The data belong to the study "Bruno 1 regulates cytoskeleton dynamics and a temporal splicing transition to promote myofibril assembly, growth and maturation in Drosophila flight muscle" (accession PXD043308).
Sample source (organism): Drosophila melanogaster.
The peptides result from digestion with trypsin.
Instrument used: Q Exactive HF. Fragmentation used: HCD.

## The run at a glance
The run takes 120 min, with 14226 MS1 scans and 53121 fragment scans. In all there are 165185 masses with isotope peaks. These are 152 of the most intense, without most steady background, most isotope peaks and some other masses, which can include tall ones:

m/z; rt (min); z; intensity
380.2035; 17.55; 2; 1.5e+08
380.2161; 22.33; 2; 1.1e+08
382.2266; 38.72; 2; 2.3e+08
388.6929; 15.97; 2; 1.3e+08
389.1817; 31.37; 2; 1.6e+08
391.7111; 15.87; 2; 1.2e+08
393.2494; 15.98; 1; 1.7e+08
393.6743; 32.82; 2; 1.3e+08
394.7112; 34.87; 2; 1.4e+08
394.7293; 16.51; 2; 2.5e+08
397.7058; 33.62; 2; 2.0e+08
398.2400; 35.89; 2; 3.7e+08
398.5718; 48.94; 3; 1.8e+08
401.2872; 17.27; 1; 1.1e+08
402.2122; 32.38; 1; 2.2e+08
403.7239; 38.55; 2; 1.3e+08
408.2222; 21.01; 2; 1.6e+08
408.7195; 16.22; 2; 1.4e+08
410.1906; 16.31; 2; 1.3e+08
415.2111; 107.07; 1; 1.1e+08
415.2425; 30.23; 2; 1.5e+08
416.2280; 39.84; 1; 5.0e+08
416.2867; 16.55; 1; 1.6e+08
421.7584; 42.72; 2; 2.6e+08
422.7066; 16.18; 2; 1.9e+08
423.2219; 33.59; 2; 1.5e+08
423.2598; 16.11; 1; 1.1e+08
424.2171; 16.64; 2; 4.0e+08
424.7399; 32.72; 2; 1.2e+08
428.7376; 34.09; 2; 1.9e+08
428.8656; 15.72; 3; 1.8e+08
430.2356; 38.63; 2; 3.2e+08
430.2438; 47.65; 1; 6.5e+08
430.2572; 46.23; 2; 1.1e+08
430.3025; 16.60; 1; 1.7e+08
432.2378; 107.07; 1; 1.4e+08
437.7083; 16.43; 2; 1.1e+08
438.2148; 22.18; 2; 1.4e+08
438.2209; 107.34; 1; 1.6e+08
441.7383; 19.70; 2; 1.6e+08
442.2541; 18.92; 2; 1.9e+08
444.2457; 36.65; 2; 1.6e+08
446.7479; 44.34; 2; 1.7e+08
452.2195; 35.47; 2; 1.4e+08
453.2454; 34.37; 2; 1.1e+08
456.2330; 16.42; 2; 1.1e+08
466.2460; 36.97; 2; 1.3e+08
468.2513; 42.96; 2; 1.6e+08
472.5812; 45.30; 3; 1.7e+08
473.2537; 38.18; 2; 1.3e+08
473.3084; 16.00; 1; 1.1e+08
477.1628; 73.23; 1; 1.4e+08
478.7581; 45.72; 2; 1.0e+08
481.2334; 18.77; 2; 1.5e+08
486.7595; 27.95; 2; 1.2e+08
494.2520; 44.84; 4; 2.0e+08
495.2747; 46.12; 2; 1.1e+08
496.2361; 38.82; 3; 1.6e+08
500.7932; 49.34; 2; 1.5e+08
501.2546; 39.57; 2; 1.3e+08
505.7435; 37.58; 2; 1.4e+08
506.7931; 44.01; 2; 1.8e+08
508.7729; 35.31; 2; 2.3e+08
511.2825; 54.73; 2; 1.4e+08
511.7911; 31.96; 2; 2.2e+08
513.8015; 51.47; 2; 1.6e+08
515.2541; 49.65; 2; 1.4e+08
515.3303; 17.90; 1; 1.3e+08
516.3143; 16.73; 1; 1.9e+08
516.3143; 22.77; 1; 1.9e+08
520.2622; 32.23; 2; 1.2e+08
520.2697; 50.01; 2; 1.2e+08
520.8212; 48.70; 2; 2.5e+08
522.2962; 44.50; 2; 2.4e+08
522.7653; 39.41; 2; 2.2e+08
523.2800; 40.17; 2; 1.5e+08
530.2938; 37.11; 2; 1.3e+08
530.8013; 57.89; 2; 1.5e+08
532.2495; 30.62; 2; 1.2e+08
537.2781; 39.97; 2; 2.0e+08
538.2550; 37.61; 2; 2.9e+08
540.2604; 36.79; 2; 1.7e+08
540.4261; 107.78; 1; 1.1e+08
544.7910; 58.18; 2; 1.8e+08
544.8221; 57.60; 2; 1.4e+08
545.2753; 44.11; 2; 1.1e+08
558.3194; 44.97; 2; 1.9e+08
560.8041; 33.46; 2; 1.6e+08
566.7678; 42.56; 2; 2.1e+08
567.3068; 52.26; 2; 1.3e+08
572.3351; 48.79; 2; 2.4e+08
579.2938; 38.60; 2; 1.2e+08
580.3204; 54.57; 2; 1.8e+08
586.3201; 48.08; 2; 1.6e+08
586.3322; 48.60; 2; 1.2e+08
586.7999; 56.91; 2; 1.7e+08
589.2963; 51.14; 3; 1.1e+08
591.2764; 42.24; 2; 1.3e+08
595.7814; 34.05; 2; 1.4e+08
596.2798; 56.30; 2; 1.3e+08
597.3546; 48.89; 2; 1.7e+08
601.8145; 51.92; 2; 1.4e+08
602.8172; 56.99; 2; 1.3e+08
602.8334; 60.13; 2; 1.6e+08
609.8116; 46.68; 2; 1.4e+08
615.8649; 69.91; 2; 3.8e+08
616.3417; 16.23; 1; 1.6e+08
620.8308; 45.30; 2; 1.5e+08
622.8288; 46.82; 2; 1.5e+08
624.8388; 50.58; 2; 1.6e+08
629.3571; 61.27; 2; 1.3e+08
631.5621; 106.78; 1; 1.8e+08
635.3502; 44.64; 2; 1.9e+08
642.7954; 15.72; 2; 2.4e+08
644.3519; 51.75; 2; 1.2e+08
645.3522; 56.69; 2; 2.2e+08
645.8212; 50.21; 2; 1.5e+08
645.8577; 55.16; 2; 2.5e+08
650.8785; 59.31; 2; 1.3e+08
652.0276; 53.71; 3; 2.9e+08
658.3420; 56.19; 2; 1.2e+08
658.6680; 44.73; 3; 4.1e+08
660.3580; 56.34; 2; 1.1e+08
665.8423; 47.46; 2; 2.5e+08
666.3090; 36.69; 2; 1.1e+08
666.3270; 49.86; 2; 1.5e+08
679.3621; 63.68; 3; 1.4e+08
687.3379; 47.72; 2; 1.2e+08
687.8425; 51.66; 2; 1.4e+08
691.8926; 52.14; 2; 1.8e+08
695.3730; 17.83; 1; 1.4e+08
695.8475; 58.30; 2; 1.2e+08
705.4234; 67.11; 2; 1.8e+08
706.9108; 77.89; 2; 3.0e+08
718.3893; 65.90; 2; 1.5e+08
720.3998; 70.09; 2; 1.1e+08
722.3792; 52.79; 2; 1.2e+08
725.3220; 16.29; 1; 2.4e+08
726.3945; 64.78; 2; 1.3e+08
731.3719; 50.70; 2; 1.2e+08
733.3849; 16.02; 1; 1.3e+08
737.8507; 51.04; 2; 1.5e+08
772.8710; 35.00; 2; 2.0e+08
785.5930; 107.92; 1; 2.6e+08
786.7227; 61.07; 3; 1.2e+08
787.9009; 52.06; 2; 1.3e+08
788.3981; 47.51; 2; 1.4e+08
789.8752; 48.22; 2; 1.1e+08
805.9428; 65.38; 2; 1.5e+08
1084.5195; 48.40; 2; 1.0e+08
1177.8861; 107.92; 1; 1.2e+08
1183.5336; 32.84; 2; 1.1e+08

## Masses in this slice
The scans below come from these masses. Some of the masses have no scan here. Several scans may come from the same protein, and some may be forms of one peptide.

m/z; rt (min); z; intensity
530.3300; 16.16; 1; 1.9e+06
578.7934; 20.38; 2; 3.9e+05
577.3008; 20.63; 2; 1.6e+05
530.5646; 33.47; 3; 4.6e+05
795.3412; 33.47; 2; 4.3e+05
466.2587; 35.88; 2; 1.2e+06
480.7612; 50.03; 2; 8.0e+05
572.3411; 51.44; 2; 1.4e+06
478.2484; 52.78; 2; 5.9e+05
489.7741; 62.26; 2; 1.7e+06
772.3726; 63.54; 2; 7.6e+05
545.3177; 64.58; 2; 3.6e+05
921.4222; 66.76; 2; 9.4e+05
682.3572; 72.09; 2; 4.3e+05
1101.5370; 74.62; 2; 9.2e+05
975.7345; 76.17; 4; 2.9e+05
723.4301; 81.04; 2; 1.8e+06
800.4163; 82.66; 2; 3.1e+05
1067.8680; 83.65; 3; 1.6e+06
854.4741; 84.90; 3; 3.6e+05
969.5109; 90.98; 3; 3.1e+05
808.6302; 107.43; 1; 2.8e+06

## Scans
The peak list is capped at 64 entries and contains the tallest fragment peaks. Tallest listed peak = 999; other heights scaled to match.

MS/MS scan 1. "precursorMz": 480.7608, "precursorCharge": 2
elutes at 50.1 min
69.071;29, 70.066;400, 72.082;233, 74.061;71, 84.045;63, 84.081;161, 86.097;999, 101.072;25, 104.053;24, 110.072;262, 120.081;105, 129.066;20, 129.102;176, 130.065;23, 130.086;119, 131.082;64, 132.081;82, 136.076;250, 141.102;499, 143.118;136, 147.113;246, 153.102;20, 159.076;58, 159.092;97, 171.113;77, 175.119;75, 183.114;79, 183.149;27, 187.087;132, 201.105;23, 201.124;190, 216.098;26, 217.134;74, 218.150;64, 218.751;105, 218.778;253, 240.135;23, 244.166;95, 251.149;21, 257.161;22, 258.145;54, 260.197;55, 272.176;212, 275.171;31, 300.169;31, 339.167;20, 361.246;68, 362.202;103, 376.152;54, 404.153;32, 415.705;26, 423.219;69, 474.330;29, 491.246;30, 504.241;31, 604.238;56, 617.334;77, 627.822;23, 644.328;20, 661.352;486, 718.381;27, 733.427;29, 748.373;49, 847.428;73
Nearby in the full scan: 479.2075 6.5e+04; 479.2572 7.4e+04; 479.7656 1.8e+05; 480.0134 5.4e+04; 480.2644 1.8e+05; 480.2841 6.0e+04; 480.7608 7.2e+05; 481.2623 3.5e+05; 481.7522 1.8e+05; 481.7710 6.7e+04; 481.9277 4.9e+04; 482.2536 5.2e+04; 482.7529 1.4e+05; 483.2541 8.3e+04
Peaks accounted for:
* 147.113 = y1
* 275.171 = y2
* 362.202 = y3
* 491.246 = y4
* 661.352 = y6
* 847.428 = y7
* 300.169 = b2
* 129.102 = y1-H2O
* 130.086 = y1-NH3
* 257.161 = y2-H2O
* 258.145 = y2-NH3
* 644.328 = y6-NH3
* 415.705 = y7-NH3++
* 272.176 = a2
* 84.045 = immonium E-H2O
* 84.081 = immonium K-NH3
* 86.097 = immonium L/I
* 101.072 = immonium Q
* 159.092 = immonium W
Hits:
  LWGLESQK (confident, 99%)

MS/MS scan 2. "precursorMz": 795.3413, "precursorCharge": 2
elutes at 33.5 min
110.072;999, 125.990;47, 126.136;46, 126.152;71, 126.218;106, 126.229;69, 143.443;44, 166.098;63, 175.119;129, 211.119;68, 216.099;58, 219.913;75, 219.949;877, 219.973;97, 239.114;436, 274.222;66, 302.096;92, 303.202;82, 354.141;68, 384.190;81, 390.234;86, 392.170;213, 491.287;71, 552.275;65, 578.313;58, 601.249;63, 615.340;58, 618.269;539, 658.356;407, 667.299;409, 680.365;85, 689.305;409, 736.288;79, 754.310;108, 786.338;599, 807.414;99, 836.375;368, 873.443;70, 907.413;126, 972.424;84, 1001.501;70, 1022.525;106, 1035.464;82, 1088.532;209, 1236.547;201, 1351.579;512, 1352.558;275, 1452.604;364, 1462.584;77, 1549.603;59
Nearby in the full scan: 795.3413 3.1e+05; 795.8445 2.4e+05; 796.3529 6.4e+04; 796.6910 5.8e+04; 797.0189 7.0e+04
Peaks accounted for:
* 175.119 = y1
* 392.170 = y3
* 618.269 = y5
* 689.305 = y6
* 836.375 = y7
* 907.413 = y8
* 1035.464 = y9
* 1236.547 = y11
* 1351.579 = y12
* 1452.604 = y13
* 239.114 = b2
* 354.141 = b3
* 754.310 = b7
* 972.424 = b9
* 601.249 = y5-NH3
* 211.119 = a2
* 786.338 = parent-H2O++
* 110.072 = immonium H
Hits:
  HTDSNQAFAPEGC[+57.0215]R (confident, 99%)

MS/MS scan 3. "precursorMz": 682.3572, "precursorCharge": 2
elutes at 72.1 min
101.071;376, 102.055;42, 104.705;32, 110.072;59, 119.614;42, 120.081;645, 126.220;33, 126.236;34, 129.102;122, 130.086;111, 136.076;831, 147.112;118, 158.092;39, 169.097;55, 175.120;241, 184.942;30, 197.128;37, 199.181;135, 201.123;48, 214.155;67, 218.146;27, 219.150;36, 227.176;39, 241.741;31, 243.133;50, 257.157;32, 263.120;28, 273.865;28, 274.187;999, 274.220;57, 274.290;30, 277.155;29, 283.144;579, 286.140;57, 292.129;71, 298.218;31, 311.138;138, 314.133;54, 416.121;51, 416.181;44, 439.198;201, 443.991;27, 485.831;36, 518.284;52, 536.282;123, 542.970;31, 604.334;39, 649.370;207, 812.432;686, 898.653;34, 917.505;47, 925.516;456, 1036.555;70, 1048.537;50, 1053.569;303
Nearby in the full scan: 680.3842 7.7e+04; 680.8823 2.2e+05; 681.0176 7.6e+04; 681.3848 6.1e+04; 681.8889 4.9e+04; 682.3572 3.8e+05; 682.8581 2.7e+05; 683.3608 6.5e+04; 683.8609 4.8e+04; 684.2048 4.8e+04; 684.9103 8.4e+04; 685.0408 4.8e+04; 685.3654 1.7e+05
Peaks accounted for:
* 175.120 = y1
* 274.187 = y2
* 536.282 = y4
* 649.370 = y5
* 812.432 = y6
* 925.516 = y7
* 1053.569 = y8
* 311.138 = b2
* 439.198 = b3
* 158.092 = y1-NH3
* 257.157 = y2-NH3
* 1036.555 = y8-NH3
* 518.284 = y8-H2O++
* 283.144 = a2
* 277.155 = internal IY
* 292.129 = internal YQ
* 101.071 = immonium Q
* 120.081 = immonium F
* 136.076 = immonium Y
Hits:
  FYQIYLFDVR (confident, 99%)

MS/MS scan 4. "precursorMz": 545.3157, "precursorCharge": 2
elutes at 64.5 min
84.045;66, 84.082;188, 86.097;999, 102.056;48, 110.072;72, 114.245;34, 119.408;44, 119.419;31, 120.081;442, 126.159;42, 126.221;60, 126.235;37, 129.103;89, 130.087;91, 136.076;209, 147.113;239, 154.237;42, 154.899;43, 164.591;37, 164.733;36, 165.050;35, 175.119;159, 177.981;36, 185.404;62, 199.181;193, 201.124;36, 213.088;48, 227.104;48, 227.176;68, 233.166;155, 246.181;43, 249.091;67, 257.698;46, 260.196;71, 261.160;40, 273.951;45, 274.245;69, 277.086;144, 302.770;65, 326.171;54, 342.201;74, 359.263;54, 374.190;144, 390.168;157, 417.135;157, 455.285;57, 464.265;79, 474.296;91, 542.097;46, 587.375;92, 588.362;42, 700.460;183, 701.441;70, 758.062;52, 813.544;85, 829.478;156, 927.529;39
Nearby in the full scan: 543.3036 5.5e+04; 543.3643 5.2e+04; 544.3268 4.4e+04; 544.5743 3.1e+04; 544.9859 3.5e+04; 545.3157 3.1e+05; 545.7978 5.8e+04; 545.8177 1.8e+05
Peaks accounted for:
* 147.113 = y1
* 246.181 = y2
* 359.263 = y3
* 474.296 = y4
* 587.375 = y5
* 700.460 = y6
* 813.544 = y7
* 277.086 = b2
* 390.168 = b3
* 129.103 = y1-H2O
* 130.087 = y1-NH3
* 213.088 = b2-CH4SO
* 326.171 = b3-CH4SO
* 249.091 = a2
* 342.201 = internal LID
* 455.285 = internal LLID
* 84.045 = immonium E-H2O
* 84.082 = immonium K-NH3
* 86.097 = immonium L/I
* 102.056 = immonium E
Hits:
  M[+15.9949]ELLIDLVK (confident, 99%)

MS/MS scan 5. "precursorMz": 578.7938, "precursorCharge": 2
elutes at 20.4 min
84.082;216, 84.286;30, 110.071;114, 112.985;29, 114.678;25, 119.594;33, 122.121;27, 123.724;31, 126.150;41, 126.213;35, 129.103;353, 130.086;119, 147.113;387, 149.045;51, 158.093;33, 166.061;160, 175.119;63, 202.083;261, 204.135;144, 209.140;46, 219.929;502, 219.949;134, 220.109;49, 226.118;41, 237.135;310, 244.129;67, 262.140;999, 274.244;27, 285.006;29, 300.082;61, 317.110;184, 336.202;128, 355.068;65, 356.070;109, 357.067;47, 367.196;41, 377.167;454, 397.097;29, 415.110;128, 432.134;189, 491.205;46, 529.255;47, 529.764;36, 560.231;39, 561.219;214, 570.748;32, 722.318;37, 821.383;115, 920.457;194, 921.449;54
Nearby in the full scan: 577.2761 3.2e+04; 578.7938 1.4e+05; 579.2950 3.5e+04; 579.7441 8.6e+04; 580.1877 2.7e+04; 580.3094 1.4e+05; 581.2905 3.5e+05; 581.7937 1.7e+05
Peaks accounted for:
* 147.113 = y1
* 204.135 = y2
* 722.318 = y6
* 821.383 = y7
* 920.457 = y8
* 529.255 = y9++
* 237.135 = b2
* 336.202 = b3
* 129.103 = y1-H2O
* 130.086 = y1-NH3
* 209.140 = a2
* 84.082 = immonium K-NH3
* 110.071 = immonium H
Hits:
  VHVVEQC[+57.0215]TGK (confident, 99%)

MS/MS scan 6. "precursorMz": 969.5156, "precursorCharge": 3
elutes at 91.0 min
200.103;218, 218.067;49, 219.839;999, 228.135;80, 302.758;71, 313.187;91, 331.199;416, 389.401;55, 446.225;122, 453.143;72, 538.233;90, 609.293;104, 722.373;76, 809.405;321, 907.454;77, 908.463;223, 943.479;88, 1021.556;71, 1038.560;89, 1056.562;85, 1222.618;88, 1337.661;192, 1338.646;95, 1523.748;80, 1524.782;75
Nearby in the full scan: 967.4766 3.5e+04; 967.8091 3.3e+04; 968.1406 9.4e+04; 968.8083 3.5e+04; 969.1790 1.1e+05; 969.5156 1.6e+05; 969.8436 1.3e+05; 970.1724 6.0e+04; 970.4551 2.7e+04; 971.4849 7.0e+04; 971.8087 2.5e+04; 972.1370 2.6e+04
Peaks accounted for:
* 331.199 = y3
* 446.225 = y4
* 609.293 = y5
* 722.373 = y6
* 809.405 = y7
* 908.463 = y8
* 1021.556 = y9
* 1222.618 = y11
* 1337.661 = y12
* 1523.748 = y14
* 200.103 = b2
* 313.187 = b3
* 943.479 = b9
* 1056.562 = b10
* 1038.560 = b10-H2O
* 228.135 = internal VQ
Hits:
  AQLEETLSAIVVQSVDSNLVSIYDPSK selected as M+1 (fairly confident, 90%)

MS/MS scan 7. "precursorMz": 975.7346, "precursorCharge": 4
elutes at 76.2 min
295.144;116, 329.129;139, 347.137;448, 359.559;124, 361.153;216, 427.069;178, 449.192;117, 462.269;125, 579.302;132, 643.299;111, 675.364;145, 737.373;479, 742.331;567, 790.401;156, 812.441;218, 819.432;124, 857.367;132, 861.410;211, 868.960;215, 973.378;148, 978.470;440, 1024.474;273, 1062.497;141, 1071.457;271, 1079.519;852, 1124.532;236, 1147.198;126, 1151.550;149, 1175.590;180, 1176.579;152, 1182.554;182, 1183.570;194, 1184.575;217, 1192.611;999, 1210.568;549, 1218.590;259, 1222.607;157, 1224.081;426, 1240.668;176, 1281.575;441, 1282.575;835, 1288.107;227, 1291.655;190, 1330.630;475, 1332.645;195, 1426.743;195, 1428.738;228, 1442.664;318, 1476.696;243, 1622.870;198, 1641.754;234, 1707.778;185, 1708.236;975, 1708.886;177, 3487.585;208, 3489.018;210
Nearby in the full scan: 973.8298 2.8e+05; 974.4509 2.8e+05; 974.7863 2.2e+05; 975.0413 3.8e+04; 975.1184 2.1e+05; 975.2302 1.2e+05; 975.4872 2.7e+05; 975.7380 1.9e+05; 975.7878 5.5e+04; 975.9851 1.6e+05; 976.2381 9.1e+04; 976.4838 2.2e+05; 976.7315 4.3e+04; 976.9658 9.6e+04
Peaks accounted for:
* 675.364 = y6
* 790.401 = y7
* 978.470 = y9
* 1079.519 = y10
* 1192.611 = y11
* 1291.655 = y12
* 1428.738 = y13
* 1224.081 = y21++
* 1184.575 = y30+++
* 347.137 = b3
* 1062.497 = y10-NH3
* 1175.590 = y11-NH3
* 329.129 = b3-H2O
* 361.153 = internal C[+57.0215]SL
Hits:
  VC[+57.0215]SLFFLDNINKPVEESYWQHVITTSDANTEIK selected as M+2 (fairly confident, 85%)

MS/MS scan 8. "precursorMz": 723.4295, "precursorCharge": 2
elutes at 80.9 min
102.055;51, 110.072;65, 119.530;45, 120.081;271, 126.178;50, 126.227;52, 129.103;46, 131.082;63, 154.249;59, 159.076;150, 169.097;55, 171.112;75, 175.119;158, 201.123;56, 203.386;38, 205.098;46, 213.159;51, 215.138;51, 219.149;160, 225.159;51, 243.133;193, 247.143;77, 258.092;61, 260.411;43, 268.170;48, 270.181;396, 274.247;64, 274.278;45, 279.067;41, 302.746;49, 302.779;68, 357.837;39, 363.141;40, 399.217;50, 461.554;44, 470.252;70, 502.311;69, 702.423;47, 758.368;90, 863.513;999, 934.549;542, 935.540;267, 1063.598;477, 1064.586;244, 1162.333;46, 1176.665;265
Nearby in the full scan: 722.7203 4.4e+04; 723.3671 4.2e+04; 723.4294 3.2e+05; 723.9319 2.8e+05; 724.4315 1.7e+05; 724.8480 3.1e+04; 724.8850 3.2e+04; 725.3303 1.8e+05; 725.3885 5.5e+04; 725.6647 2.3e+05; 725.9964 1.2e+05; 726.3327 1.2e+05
Peaks accounted for:
* 175.119 = y1
* 863.513 = y7
* 934.549 = y8
* 1063.598 = y9
* 1176.665 = y10
* 171.112 = b2
* 270.181 = b3
* 169.097 = internal AP
* 213.159 = internal VL
* 215.138 = internal LE-CO
* 243.133 = internal LE
* 102.055 = immonium E
* 120.081 = immonium F
Hits:
  LGVLEAPAFIFLR (confident, 99%)

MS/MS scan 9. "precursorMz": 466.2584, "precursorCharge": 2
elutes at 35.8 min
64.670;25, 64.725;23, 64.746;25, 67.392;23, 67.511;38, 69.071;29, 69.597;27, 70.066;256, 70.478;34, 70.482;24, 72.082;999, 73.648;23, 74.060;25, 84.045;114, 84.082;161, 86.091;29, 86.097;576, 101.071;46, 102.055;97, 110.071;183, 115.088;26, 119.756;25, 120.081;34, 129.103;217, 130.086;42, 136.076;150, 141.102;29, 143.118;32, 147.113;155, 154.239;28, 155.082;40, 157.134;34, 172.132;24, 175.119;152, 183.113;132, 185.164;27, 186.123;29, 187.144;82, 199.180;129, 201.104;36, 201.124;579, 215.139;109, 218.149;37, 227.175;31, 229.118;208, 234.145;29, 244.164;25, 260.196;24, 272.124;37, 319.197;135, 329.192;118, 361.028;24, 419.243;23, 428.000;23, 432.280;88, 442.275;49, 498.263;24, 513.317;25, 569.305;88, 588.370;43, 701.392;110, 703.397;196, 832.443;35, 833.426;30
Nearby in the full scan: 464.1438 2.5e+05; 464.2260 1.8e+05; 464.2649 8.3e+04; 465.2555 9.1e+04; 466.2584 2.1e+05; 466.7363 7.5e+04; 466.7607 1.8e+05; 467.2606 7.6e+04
Peaks accounted for:
* 147.113 = y1
* 218.149 = y2
* 319.197 = y3
* 432.280 = y4
* 588.370 = y6
* 703.397 = y7
* 832.443 = y8
* 229.118 = b2
* 129.103 = y1-H2O
* 130.086 = y1-NH3
* 201.124 = a2
* 187.144 = internal LT-CO
* 215.139 = internal LT
* 272.124 = internal DGV
* 72.082 = immonium V
* 74.060 = immonium T
* 84.045 = immonium E-H2O
* 84.082 = immonium K-NH3
* 86.097 = immonium L/I
* 102.055 = immonium E
Hits:
  VEDGVLTAK (confident, 99%)

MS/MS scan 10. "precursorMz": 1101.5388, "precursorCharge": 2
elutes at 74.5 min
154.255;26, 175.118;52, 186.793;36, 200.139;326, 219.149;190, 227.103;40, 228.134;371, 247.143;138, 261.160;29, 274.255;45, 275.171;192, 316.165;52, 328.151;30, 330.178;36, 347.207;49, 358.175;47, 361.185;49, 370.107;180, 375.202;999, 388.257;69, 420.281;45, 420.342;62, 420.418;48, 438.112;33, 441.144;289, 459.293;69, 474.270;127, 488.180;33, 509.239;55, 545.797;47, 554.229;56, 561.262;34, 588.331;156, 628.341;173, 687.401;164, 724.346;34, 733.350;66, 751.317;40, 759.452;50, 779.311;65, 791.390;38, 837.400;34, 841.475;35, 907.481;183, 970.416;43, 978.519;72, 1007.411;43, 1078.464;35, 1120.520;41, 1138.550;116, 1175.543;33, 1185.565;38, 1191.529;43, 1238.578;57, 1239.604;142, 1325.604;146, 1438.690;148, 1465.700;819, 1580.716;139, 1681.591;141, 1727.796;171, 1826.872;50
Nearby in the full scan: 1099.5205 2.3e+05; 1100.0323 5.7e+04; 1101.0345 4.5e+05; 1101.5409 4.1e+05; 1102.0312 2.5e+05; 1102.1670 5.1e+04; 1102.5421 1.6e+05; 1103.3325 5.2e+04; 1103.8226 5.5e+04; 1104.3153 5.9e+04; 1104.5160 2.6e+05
Peaks accounted for:
* 275.171 = y3
* 388.257 = y4
* 459.293 = y5
* 588.331 = y6
* 687.401 = y7
* 907.481 = y9
* 978.519 = y10
* 1138.550 = y11
* 1239.604 = y12
* 1465.700 = y14
* 733.350 = y14++
* 1580.716 = y15
* 1727.796 = y16
* 1826.872 = y17
* 228.134 = b2
* 375.202 = b3
* 474.270 = b4
* 561.262 = y11-NH3++
* 724.346 = y14-H2O++
* 358.175 = b3-NH3
* 200.139 = a2
* 347.207 = a3
* 219.149 = internal FV-CO
* 227.103 = internal PE
* 247.143 = internal FV
* 261.160 = internal LF
* 328.151 = internal PET
* 488.180 = internal PETC[+57.0215]
* 509.239 = internal FVFD
Hits:
  NLFVFDPETC[+57.0215]AGYVEAIGAK selected as M+1 (confident, 99%)

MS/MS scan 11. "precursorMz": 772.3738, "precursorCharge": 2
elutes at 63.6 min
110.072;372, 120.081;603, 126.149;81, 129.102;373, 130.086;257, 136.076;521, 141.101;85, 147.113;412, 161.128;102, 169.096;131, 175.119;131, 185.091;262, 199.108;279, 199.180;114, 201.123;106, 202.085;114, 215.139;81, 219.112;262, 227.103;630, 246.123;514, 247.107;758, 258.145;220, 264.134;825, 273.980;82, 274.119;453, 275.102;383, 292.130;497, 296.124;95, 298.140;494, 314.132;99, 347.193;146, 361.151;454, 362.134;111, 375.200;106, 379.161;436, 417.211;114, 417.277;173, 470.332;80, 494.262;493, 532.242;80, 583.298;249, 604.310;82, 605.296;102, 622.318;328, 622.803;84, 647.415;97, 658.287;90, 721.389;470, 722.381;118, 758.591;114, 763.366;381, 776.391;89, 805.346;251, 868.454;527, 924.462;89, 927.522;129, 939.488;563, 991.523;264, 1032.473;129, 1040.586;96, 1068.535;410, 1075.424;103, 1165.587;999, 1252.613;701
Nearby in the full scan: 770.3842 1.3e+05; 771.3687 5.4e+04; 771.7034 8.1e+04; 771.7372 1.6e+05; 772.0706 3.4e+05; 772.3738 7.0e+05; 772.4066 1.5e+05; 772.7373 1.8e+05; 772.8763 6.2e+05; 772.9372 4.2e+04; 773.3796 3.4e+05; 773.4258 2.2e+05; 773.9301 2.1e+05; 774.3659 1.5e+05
Peaks accounted for:
* 147.113 = y1
* 347.193 = y3
* 494.262 = y4
* 622.318 = y5
* 721.389 = y6
* 868.454 = y7
* 939.488 = y8
* 1068.535 = y9
* 1165.587 = y10
* 583.298 = y10++
* 1252.613 = y11
* 292.130 = b2
* 379.161 = b3
* 129.102 = y1-H2O
* 130.086 = y1-NH3
* 258.145 = y2-H2O
* 604.310 = y5-H2O
* 605.296 = y5-NH3
* 274.119 = b2-H2O
* 275.102 = b2-NH3
* 361.151 = b3-H2O
* 362.134 = b3-NH3
* 658.287 = b6-H2O
* 805.346 = b7-H2O
* 1032.473 = b9-H2O
* 264.134 = a2
* 763.366 = parent-H2O++
* 185.091 = internal SP
* 199.108 = internal PE-CO
* 219.112 = internal AF
* 227.103 = internal PE
* 296.124 = internal SPE-H2O
* 298.140 = internal PEA
* 314.132 = internal SPE
* 375.200 = internal FVQ
* 120.081 = immonium F
* 136.076 = immonium Y
Hits:
  QYSPEAFVQFAEK (confident, 99%)

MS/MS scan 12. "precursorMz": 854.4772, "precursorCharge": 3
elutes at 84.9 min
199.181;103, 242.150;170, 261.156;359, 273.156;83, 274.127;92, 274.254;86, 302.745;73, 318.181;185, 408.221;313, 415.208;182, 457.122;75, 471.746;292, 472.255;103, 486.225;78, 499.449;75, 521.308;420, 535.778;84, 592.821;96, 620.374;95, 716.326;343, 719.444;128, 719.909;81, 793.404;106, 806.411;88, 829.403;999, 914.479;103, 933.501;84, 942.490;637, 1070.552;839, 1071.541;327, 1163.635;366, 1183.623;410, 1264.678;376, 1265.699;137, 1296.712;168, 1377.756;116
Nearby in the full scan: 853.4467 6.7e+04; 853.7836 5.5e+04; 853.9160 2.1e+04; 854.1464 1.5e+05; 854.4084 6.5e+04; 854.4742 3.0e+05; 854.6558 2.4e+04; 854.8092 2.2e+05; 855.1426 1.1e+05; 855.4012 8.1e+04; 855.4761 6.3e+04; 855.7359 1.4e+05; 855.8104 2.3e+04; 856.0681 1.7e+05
Peaks accounted for:
* 261.156 = y2
* 408.221 = y3
* 521.308 = y4
* 620.374 = y5
* 719.444 = y6
* 1163.635 = y11
* 1264.678 = y12
* 1377.756 = y13
* 486.225 = b4
* 716.326 = b6
* 829.403 = b7
* 415.208 = b7++
* 942.490 = b8
* 471.746 = b8++
* 1070.552 = b9
* 535.778 = b9++
* 1183.623 = b10
* 1296.712 = b11
* 806.411 = b15-NH3++
* 242.150 = internal IQ
Hits:
  RVDDTELIQLLTGSSNVVVLFNK selected as M+1 (confident, 99%)

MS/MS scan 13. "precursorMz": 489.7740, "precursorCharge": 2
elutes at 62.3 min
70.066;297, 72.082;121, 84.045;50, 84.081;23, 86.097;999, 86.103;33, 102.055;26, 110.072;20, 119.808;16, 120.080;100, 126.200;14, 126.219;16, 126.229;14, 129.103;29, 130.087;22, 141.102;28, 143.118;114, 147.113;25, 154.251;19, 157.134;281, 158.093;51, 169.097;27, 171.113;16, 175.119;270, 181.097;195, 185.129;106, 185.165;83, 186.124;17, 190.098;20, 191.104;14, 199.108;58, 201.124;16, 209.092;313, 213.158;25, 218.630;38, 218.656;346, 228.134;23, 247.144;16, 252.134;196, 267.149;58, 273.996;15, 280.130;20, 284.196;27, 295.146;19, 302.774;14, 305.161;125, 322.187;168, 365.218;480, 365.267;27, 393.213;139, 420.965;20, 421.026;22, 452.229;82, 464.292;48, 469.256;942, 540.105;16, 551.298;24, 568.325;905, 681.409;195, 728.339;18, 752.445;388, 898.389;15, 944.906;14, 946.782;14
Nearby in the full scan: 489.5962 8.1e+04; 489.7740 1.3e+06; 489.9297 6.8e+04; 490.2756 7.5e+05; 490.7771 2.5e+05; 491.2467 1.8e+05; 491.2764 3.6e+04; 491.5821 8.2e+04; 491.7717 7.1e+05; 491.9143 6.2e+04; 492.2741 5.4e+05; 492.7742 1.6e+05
Peaks accounted for:
* 175.119 = y1
* 322.187 = y2
* 469.256 = y3
* 568.325 = y4
* 681.409 = y5
* 752.445 = y6
* 158.093 = y1-NH3
* 305.161 = y2-NH3
* 452.229 = y3-NH3
* 551.298 = y4-NH3
* 209.092 = b2-H2O
* 280.130 = b3-H2O
* 393.213 = b4-H2O
* 102.055 = a1
* 199.108 = a2
* 141.102 = internal PA-CO
* 157.134 = internal AL-CO
* 169.097 = internal PA
* 185.129 = internal AL
* 185.165 = internal LV-CO
* 213.158 = internal LV
* 247.144 = internal VF
* 267.149 = internal FF-CO
* 284.196 = internal ALV
* 295.146 = internal FF
* 70.066 = immonium P
* 72.082 = immonium V
* 84.045 = immonium E-H2O
* 86.097 = immonium L/I
* 120.080 = immonium F
Hits:
  EPALVFFR (confident, 99%)

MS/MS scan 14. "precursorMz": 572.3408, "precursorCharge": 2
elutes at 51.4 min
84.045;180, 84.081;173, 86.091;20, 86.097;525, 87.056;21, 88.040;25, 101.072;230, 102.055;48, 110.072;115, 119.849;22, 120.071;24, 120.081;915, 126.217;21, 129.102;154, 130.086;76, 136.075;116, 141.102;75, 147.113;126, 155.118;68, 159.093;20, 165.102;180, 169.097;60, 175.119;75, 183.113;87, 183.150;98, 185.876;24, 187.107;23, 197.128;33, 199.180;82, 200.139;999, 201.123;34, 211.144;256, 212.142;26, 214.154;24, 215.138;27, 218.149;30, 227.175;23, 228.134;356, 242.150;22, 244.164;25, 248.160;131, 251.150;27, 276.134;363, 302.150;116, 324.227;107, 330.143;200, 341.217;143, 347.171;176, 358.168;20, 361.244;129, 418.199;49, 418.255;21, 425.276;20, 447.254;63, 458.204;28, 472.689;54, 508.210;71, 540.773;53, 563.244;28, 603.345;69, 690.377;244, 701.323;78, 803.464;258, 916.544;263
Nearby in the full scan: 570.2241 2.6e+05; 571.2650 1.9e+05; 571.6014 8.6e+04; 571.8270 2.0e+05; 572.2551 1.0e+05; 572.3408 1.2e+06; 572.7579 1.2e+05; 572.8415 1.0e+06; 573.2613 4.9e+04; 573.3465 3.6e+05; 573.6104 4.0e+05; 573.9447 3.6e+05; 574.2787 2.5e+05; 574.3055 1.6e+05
Peaks accounted for:
* 147.113 = y1
* 447.254 = y4
* 603.345 = y6
* 690.377 = y7
* 803.464 = y8
* 916.544 = y9
* 228.134 = b2
* 341.217 = b3
* 129.102 = y1-H2O
* 130.086 = y1-NH3
* 87.056 = a1
* 200.139 = a2
* 84.081 = immonium K-NH3
* 86.097 = immonium L/I
Hits:
  NIILSGVNSVK (confident, 99%)

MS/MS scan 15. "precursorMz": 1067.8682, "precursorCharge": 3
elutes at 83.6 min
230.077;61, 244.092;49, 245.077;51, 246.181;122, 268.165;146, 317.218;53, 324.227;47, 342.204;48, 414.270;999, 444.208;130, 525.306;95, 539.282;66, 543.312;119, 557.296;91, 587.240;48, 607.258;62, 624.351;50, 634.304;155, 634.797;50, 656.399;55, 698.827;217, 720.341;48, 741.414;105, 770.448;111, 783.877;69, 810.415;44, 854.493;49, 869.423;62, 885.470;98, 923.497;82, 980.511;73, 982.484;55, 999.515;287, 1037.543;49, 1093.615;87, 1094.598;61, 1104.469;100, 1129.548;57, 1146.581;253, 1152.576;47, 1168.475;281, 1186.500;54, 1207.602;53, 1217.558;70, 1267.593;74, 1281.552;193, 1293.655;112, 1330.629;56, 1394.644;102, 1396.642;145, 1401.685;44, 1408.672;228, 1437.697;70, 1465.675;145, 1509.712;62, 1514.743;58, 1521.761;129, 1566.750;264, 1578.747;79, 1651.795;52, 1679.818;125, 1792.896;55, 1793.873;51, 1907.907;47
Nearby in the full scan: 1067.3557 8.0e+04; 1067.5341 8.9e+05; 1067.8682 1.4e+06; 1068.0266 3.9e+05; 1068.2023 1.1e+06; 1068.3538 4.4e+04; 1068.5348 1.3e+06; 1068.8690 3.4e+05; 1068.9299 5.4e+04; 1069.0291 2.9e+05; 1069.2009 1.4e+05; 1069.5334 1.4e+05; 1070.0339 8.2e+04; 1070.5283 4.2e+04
Peaks accounted for:
* 246.181 = y2
* 317.218 = y3
* 414.270 = y4
* 543.312 = y5
* 656.399 = y6
* 770.448 = y7
* 885.470 = y8
* 999.515 = y9
* 1146.581 = y10
* 1293.655 = y11
* 1408.672 = y12
* 1521.761 = y13
* 268.165 = b3
* 980.511 = b9
* 1093.615 = b10
* 1437.697 = b13
* 1566.750 = b14
* 783.877 = b14++
* 1679.818 = b15
* 1792.896 = b16
* 1907.907 = b17
* 525.306 = y5-H2O
* 982.484 = y9-NH3
* 1129.548 = y10-NH3
* 1401.685 = y24-H2O++
* 230.077 = internal ND
* 245.077 = internal DE
* 324.227 = internal IPI
* 342.204 = internal ILD
* 624.351 = internal PILYH
Hits:
  GIPILYHGEINDDEILDFFNDNLEPAVK selected as M+1 (confident, 99%)

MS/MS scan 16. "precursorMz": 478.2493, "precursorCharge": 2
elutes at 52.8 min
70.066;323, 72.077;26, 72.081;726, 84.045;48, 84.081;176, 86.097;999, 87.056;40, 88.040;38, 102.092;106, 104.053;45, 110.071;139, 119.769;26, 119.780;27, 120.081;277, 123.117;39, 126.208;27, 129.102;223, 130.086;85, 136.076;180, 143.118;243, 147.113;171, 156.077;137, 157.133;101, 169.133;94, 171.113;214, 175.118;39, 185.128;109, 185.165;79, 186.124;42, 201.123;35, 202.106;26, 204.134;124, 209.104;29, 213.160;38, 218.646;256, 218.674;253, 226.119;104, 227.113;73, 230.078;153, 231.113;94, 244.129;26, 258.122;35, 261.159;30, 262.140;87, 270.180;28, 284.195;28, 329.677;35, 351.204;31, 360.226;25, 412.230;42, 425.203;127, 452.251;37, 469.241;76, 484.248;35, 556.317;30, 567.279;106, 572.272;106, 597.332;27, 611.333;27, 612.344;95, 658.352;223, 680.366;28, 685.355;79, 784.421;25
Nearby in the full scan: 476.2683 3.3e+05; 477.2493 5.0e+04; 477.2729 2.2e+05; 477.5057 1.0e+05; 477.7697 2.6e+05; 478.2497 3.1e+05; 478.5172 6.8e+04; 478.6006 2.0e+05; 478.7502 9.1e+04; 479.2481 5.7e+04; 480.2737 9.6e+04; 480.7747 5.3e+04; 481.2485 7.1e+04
Peaks accounted for:
* 147.113 = y1
* 204.134 = y2
* 351.204 = y3
* 452.251 = y4
* 567.279 = y5
* 680.366 = y6
* 129.102 = y1-H2O
* 130.086 = y1-NH3
* 186.124 = y2-H2O
* 258.122 = b2-H2O
* 469.241 = parent-H2O++
* 84.045 = immonium Q-NH3
* 84.081 = immonium K-NH3
* 86.097 = immonium L/I
* 88.040 = immonium D
* 120.081 = immonium F
Hits:
  QFLDTFGK (confident, 99%)

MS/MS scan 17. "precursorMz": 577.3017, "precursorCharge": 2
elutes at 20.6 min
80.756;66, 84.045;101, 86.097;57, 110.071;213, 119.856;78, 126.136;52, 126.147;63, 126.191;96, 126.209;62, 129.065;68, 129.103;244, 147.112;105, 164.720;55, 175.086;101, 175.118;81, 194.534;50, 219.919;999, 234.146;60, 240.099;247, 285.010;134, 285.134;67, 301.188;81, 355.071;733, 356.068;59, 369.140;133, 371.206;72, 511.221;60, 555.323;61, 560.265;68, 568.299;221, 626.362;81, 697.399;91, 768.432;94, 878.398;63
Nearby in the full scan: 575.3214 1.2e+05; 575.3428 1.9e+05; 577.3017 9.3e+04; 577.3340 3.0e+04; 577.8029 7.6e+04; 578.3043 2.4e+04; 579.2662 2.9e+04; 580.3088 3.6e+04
Peaks accounted for:
* 147.112 = y1
* 234.146 = y2
* 371.206 = y3
* 555.323 = y5
* 626.362 = y6
* 697.399 = y7
* 768.432 = y8
* 129.103 = y1-H2O
* 240.099 = b2-NH3
* 369.140 = b3-NH3
* 511.221 = b5-NH3
* 568.299 = parent-H2O++
* 84.045 = immonium E-H2O
* 86.097 = immonium L/I
* 110.071 = immonium H
Hits:
  QQEAAAALHSK (confident, 99%)

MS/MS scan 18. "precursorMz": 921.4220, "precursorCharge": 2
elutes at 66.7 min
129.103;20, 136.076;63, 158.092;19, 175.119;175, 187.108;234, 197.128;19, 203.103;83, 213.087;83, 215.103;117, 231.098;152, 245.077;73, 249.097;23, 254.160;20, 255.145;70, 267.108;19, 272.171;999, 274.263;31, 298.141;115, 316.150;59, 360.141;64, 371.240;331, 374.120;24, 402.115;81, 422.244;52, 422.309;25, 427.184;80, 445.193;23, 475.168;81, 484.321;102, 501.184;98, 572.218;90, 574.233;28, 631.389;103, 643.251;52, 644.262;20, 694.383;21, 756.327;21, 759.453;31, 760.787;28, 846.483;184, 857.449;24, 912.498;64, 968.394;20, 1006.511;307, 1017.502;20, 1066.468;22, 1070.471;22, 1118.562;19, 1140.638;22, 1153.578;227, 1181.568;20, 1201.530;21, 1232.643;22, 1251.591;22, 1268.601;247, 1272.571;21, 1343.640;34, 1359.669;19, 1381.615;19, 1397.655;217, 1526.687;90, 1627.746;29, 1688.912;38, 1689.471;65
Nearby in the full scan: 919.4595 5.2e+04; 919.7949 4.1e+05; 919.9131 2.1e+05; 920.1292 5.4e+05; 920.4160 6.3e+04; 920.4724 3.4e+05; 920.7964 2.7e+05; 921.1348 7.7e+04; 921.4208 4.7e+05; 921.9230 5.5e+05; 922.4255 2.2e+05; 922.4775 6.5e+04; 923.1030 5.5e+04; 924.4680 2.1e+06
Peaks accounted for:
* 175.119 = y1
* 272.171 = y2
* 371.240 = y3
* 484.321 = y4
* 631.389 = y5
* 759.453 = y6
* 846.483 = y7
* 1006.511 = y8
* 1153.578 = y9
* 1268.601 = y10
* 1397.655 = y11
* 1526.687 = y12
* 1627.746 = y13
* 215.103 = b2
* 316.150 = b3
* 445.193 = b4
* 574.233 = b5
* 158.092 = y1-NH3
* 254.160 = y2-H2O
* 255.145 = y2-NH3
* 1251.591 = y10-NH3
* 298.141 = b3-H2O
* 427.184 = b4-H2O
* 187.108 = a2
* 197.128 = internal VP
* 203.103 = internal TE-CO
* 213.087 = internal TE-H2O
* 231.098 = internal TE
* 245.077 = internal ED
* 360.141 = internal TEE
* 374.120 = internal EED
* 475.168 = internal TEED
Hits:
  DVTEEDFC[+57.0215]SQFLVPR (confident, 99%)

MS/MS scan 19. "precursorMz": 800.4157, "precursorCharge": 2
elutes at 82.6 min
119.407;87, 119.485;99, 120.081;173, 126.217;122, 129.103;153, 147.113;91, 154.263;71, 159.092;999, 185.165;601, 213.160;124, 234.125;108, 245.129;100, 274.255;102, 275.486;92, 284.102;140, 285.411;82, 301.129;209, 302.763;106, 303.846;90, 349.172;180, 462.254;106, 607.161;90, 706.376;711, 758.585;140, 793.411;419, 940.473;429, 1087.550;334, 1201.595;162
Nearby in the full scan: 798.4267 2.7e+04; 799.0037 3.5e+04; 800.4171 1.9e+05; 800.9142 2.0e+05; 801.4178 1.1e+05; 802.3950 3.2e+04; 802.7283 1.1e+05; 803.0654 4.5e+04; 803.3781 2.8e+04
Peaks accounted for:
* 147.113 = y1
* 349.172 = y3
* 462.254 = y4
* 706.376 = y6
* 793.411 = y7
* 940.473 = y8
* 1087.550 = y9
* 1201.595 = y10
* 213.160 = b2
* 129.103 = y1-H2O
* 185.165 = a2
* 245.129 = internal PF
* 301.129 = internal WN
* 120.081 = immonium F
* 159.092 = immonium W
Hits:
  VIWNFFSPFISDK (confident, 99%)

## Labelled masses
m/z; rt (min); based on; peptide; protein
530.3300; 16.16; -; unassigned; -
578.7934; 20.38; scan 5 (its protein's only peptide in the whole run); VHVVEQC[+57.0215]TGK; brm (rests on one peptide)
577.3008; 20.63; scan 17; QQEAAAALHSK; Ge-1
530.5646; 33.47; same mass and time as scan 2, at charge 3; HTDSNQAFAPEGC[+57.0215]R; Ge-1
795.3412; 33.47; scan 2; HTDSNQAFAPEGC[+57.0215]R; Ge-1
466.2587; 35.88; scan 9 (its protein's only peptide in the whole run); VEDGVLTAK; PIG-F (rests on one peptide)
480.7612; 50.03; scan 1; LWGLESQK; SUMO-activating enzyme subunit 1 (A0ANV7)
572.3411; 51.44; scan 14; NIILSGVNSVK; SUMO-activating enzyme subunit 1 (A0ANV7)
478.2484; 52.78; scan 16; QFLDTFGK; Ge-1
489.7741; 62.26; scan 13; EPALVFFR; GH08893p (Q8SWX6)
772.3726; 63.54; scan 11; QYSPEAFVQFAEK; GH08893p (Q8SWX6)
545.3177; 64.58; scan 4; M[+15.9949]ELLIDLVK; Ge-1
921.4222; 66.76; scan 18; DVTEEDFC[+57.0215]SQFLVPR; SUMO-activating enzyme subunit 1 (A0ANV7)
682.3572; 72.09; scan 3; FYQIYLFDVR; Ge-1
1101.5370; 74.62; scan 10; NLFVFDPETC[+57.0215]AGYVEAIGAK selected as M+1; SUMO-activating enzyme subunit 1 (A0ANV7)
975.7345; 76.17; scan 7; VC[+57.0215]SLFFLDNINKPVEESYWQHVITTSDANTEIK selected as M+2; Ge-1
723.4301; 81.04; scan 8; LGVLEAPAFIFLR; GH08893p (Q8SWX6)
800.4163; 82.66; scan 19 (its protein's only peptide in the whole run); VIWNFFSPFISDK; RhoGAP68F (rests on one peptide)
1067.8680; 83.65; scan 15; GIPILYHGEINDDEILDFFNDNLEPAVK selected as M+1; GH08893p (Q8SWX6)
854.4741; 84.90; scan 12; RVDDTELIQLLTGSSNVVVLFNK selected as M+1; GH08893p (Q8SWX6)
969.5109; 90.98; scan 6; AQLEETLSAIVVQSVDSNLVSIYDPSK selected as M+1; GH08893p (Q8SWX6)
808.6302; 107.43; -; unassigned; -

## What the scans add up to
- Scans 1, 10, 14 and 18: 4 peptides of SUMO-activating enzyme subunit 1 (CG12276, A0ANV7). These scans cover residues 28-35, 57-67, 73-87 and 318-337 of its 337 residues.
- Scans 2, 3, 4, 7, 16 and 17: 6 peptides of Enhancer of mRNA-decapping protein 4 homolog (Ge-1, Q9VKK1). These scans cover residues 337-346, 362-394, 898-906, 925-935, 1063-1070 and 1253-1266 of its 1354 residues.
- Scans 6, 8, 11, 12, 13 and 15: 6 peptides of GH08893p (Dmel\CG11790, Q8SWX6). These scans cover residues 24-46, 64-98, 100-127, 197-209 and 220-232 of its 302 residues.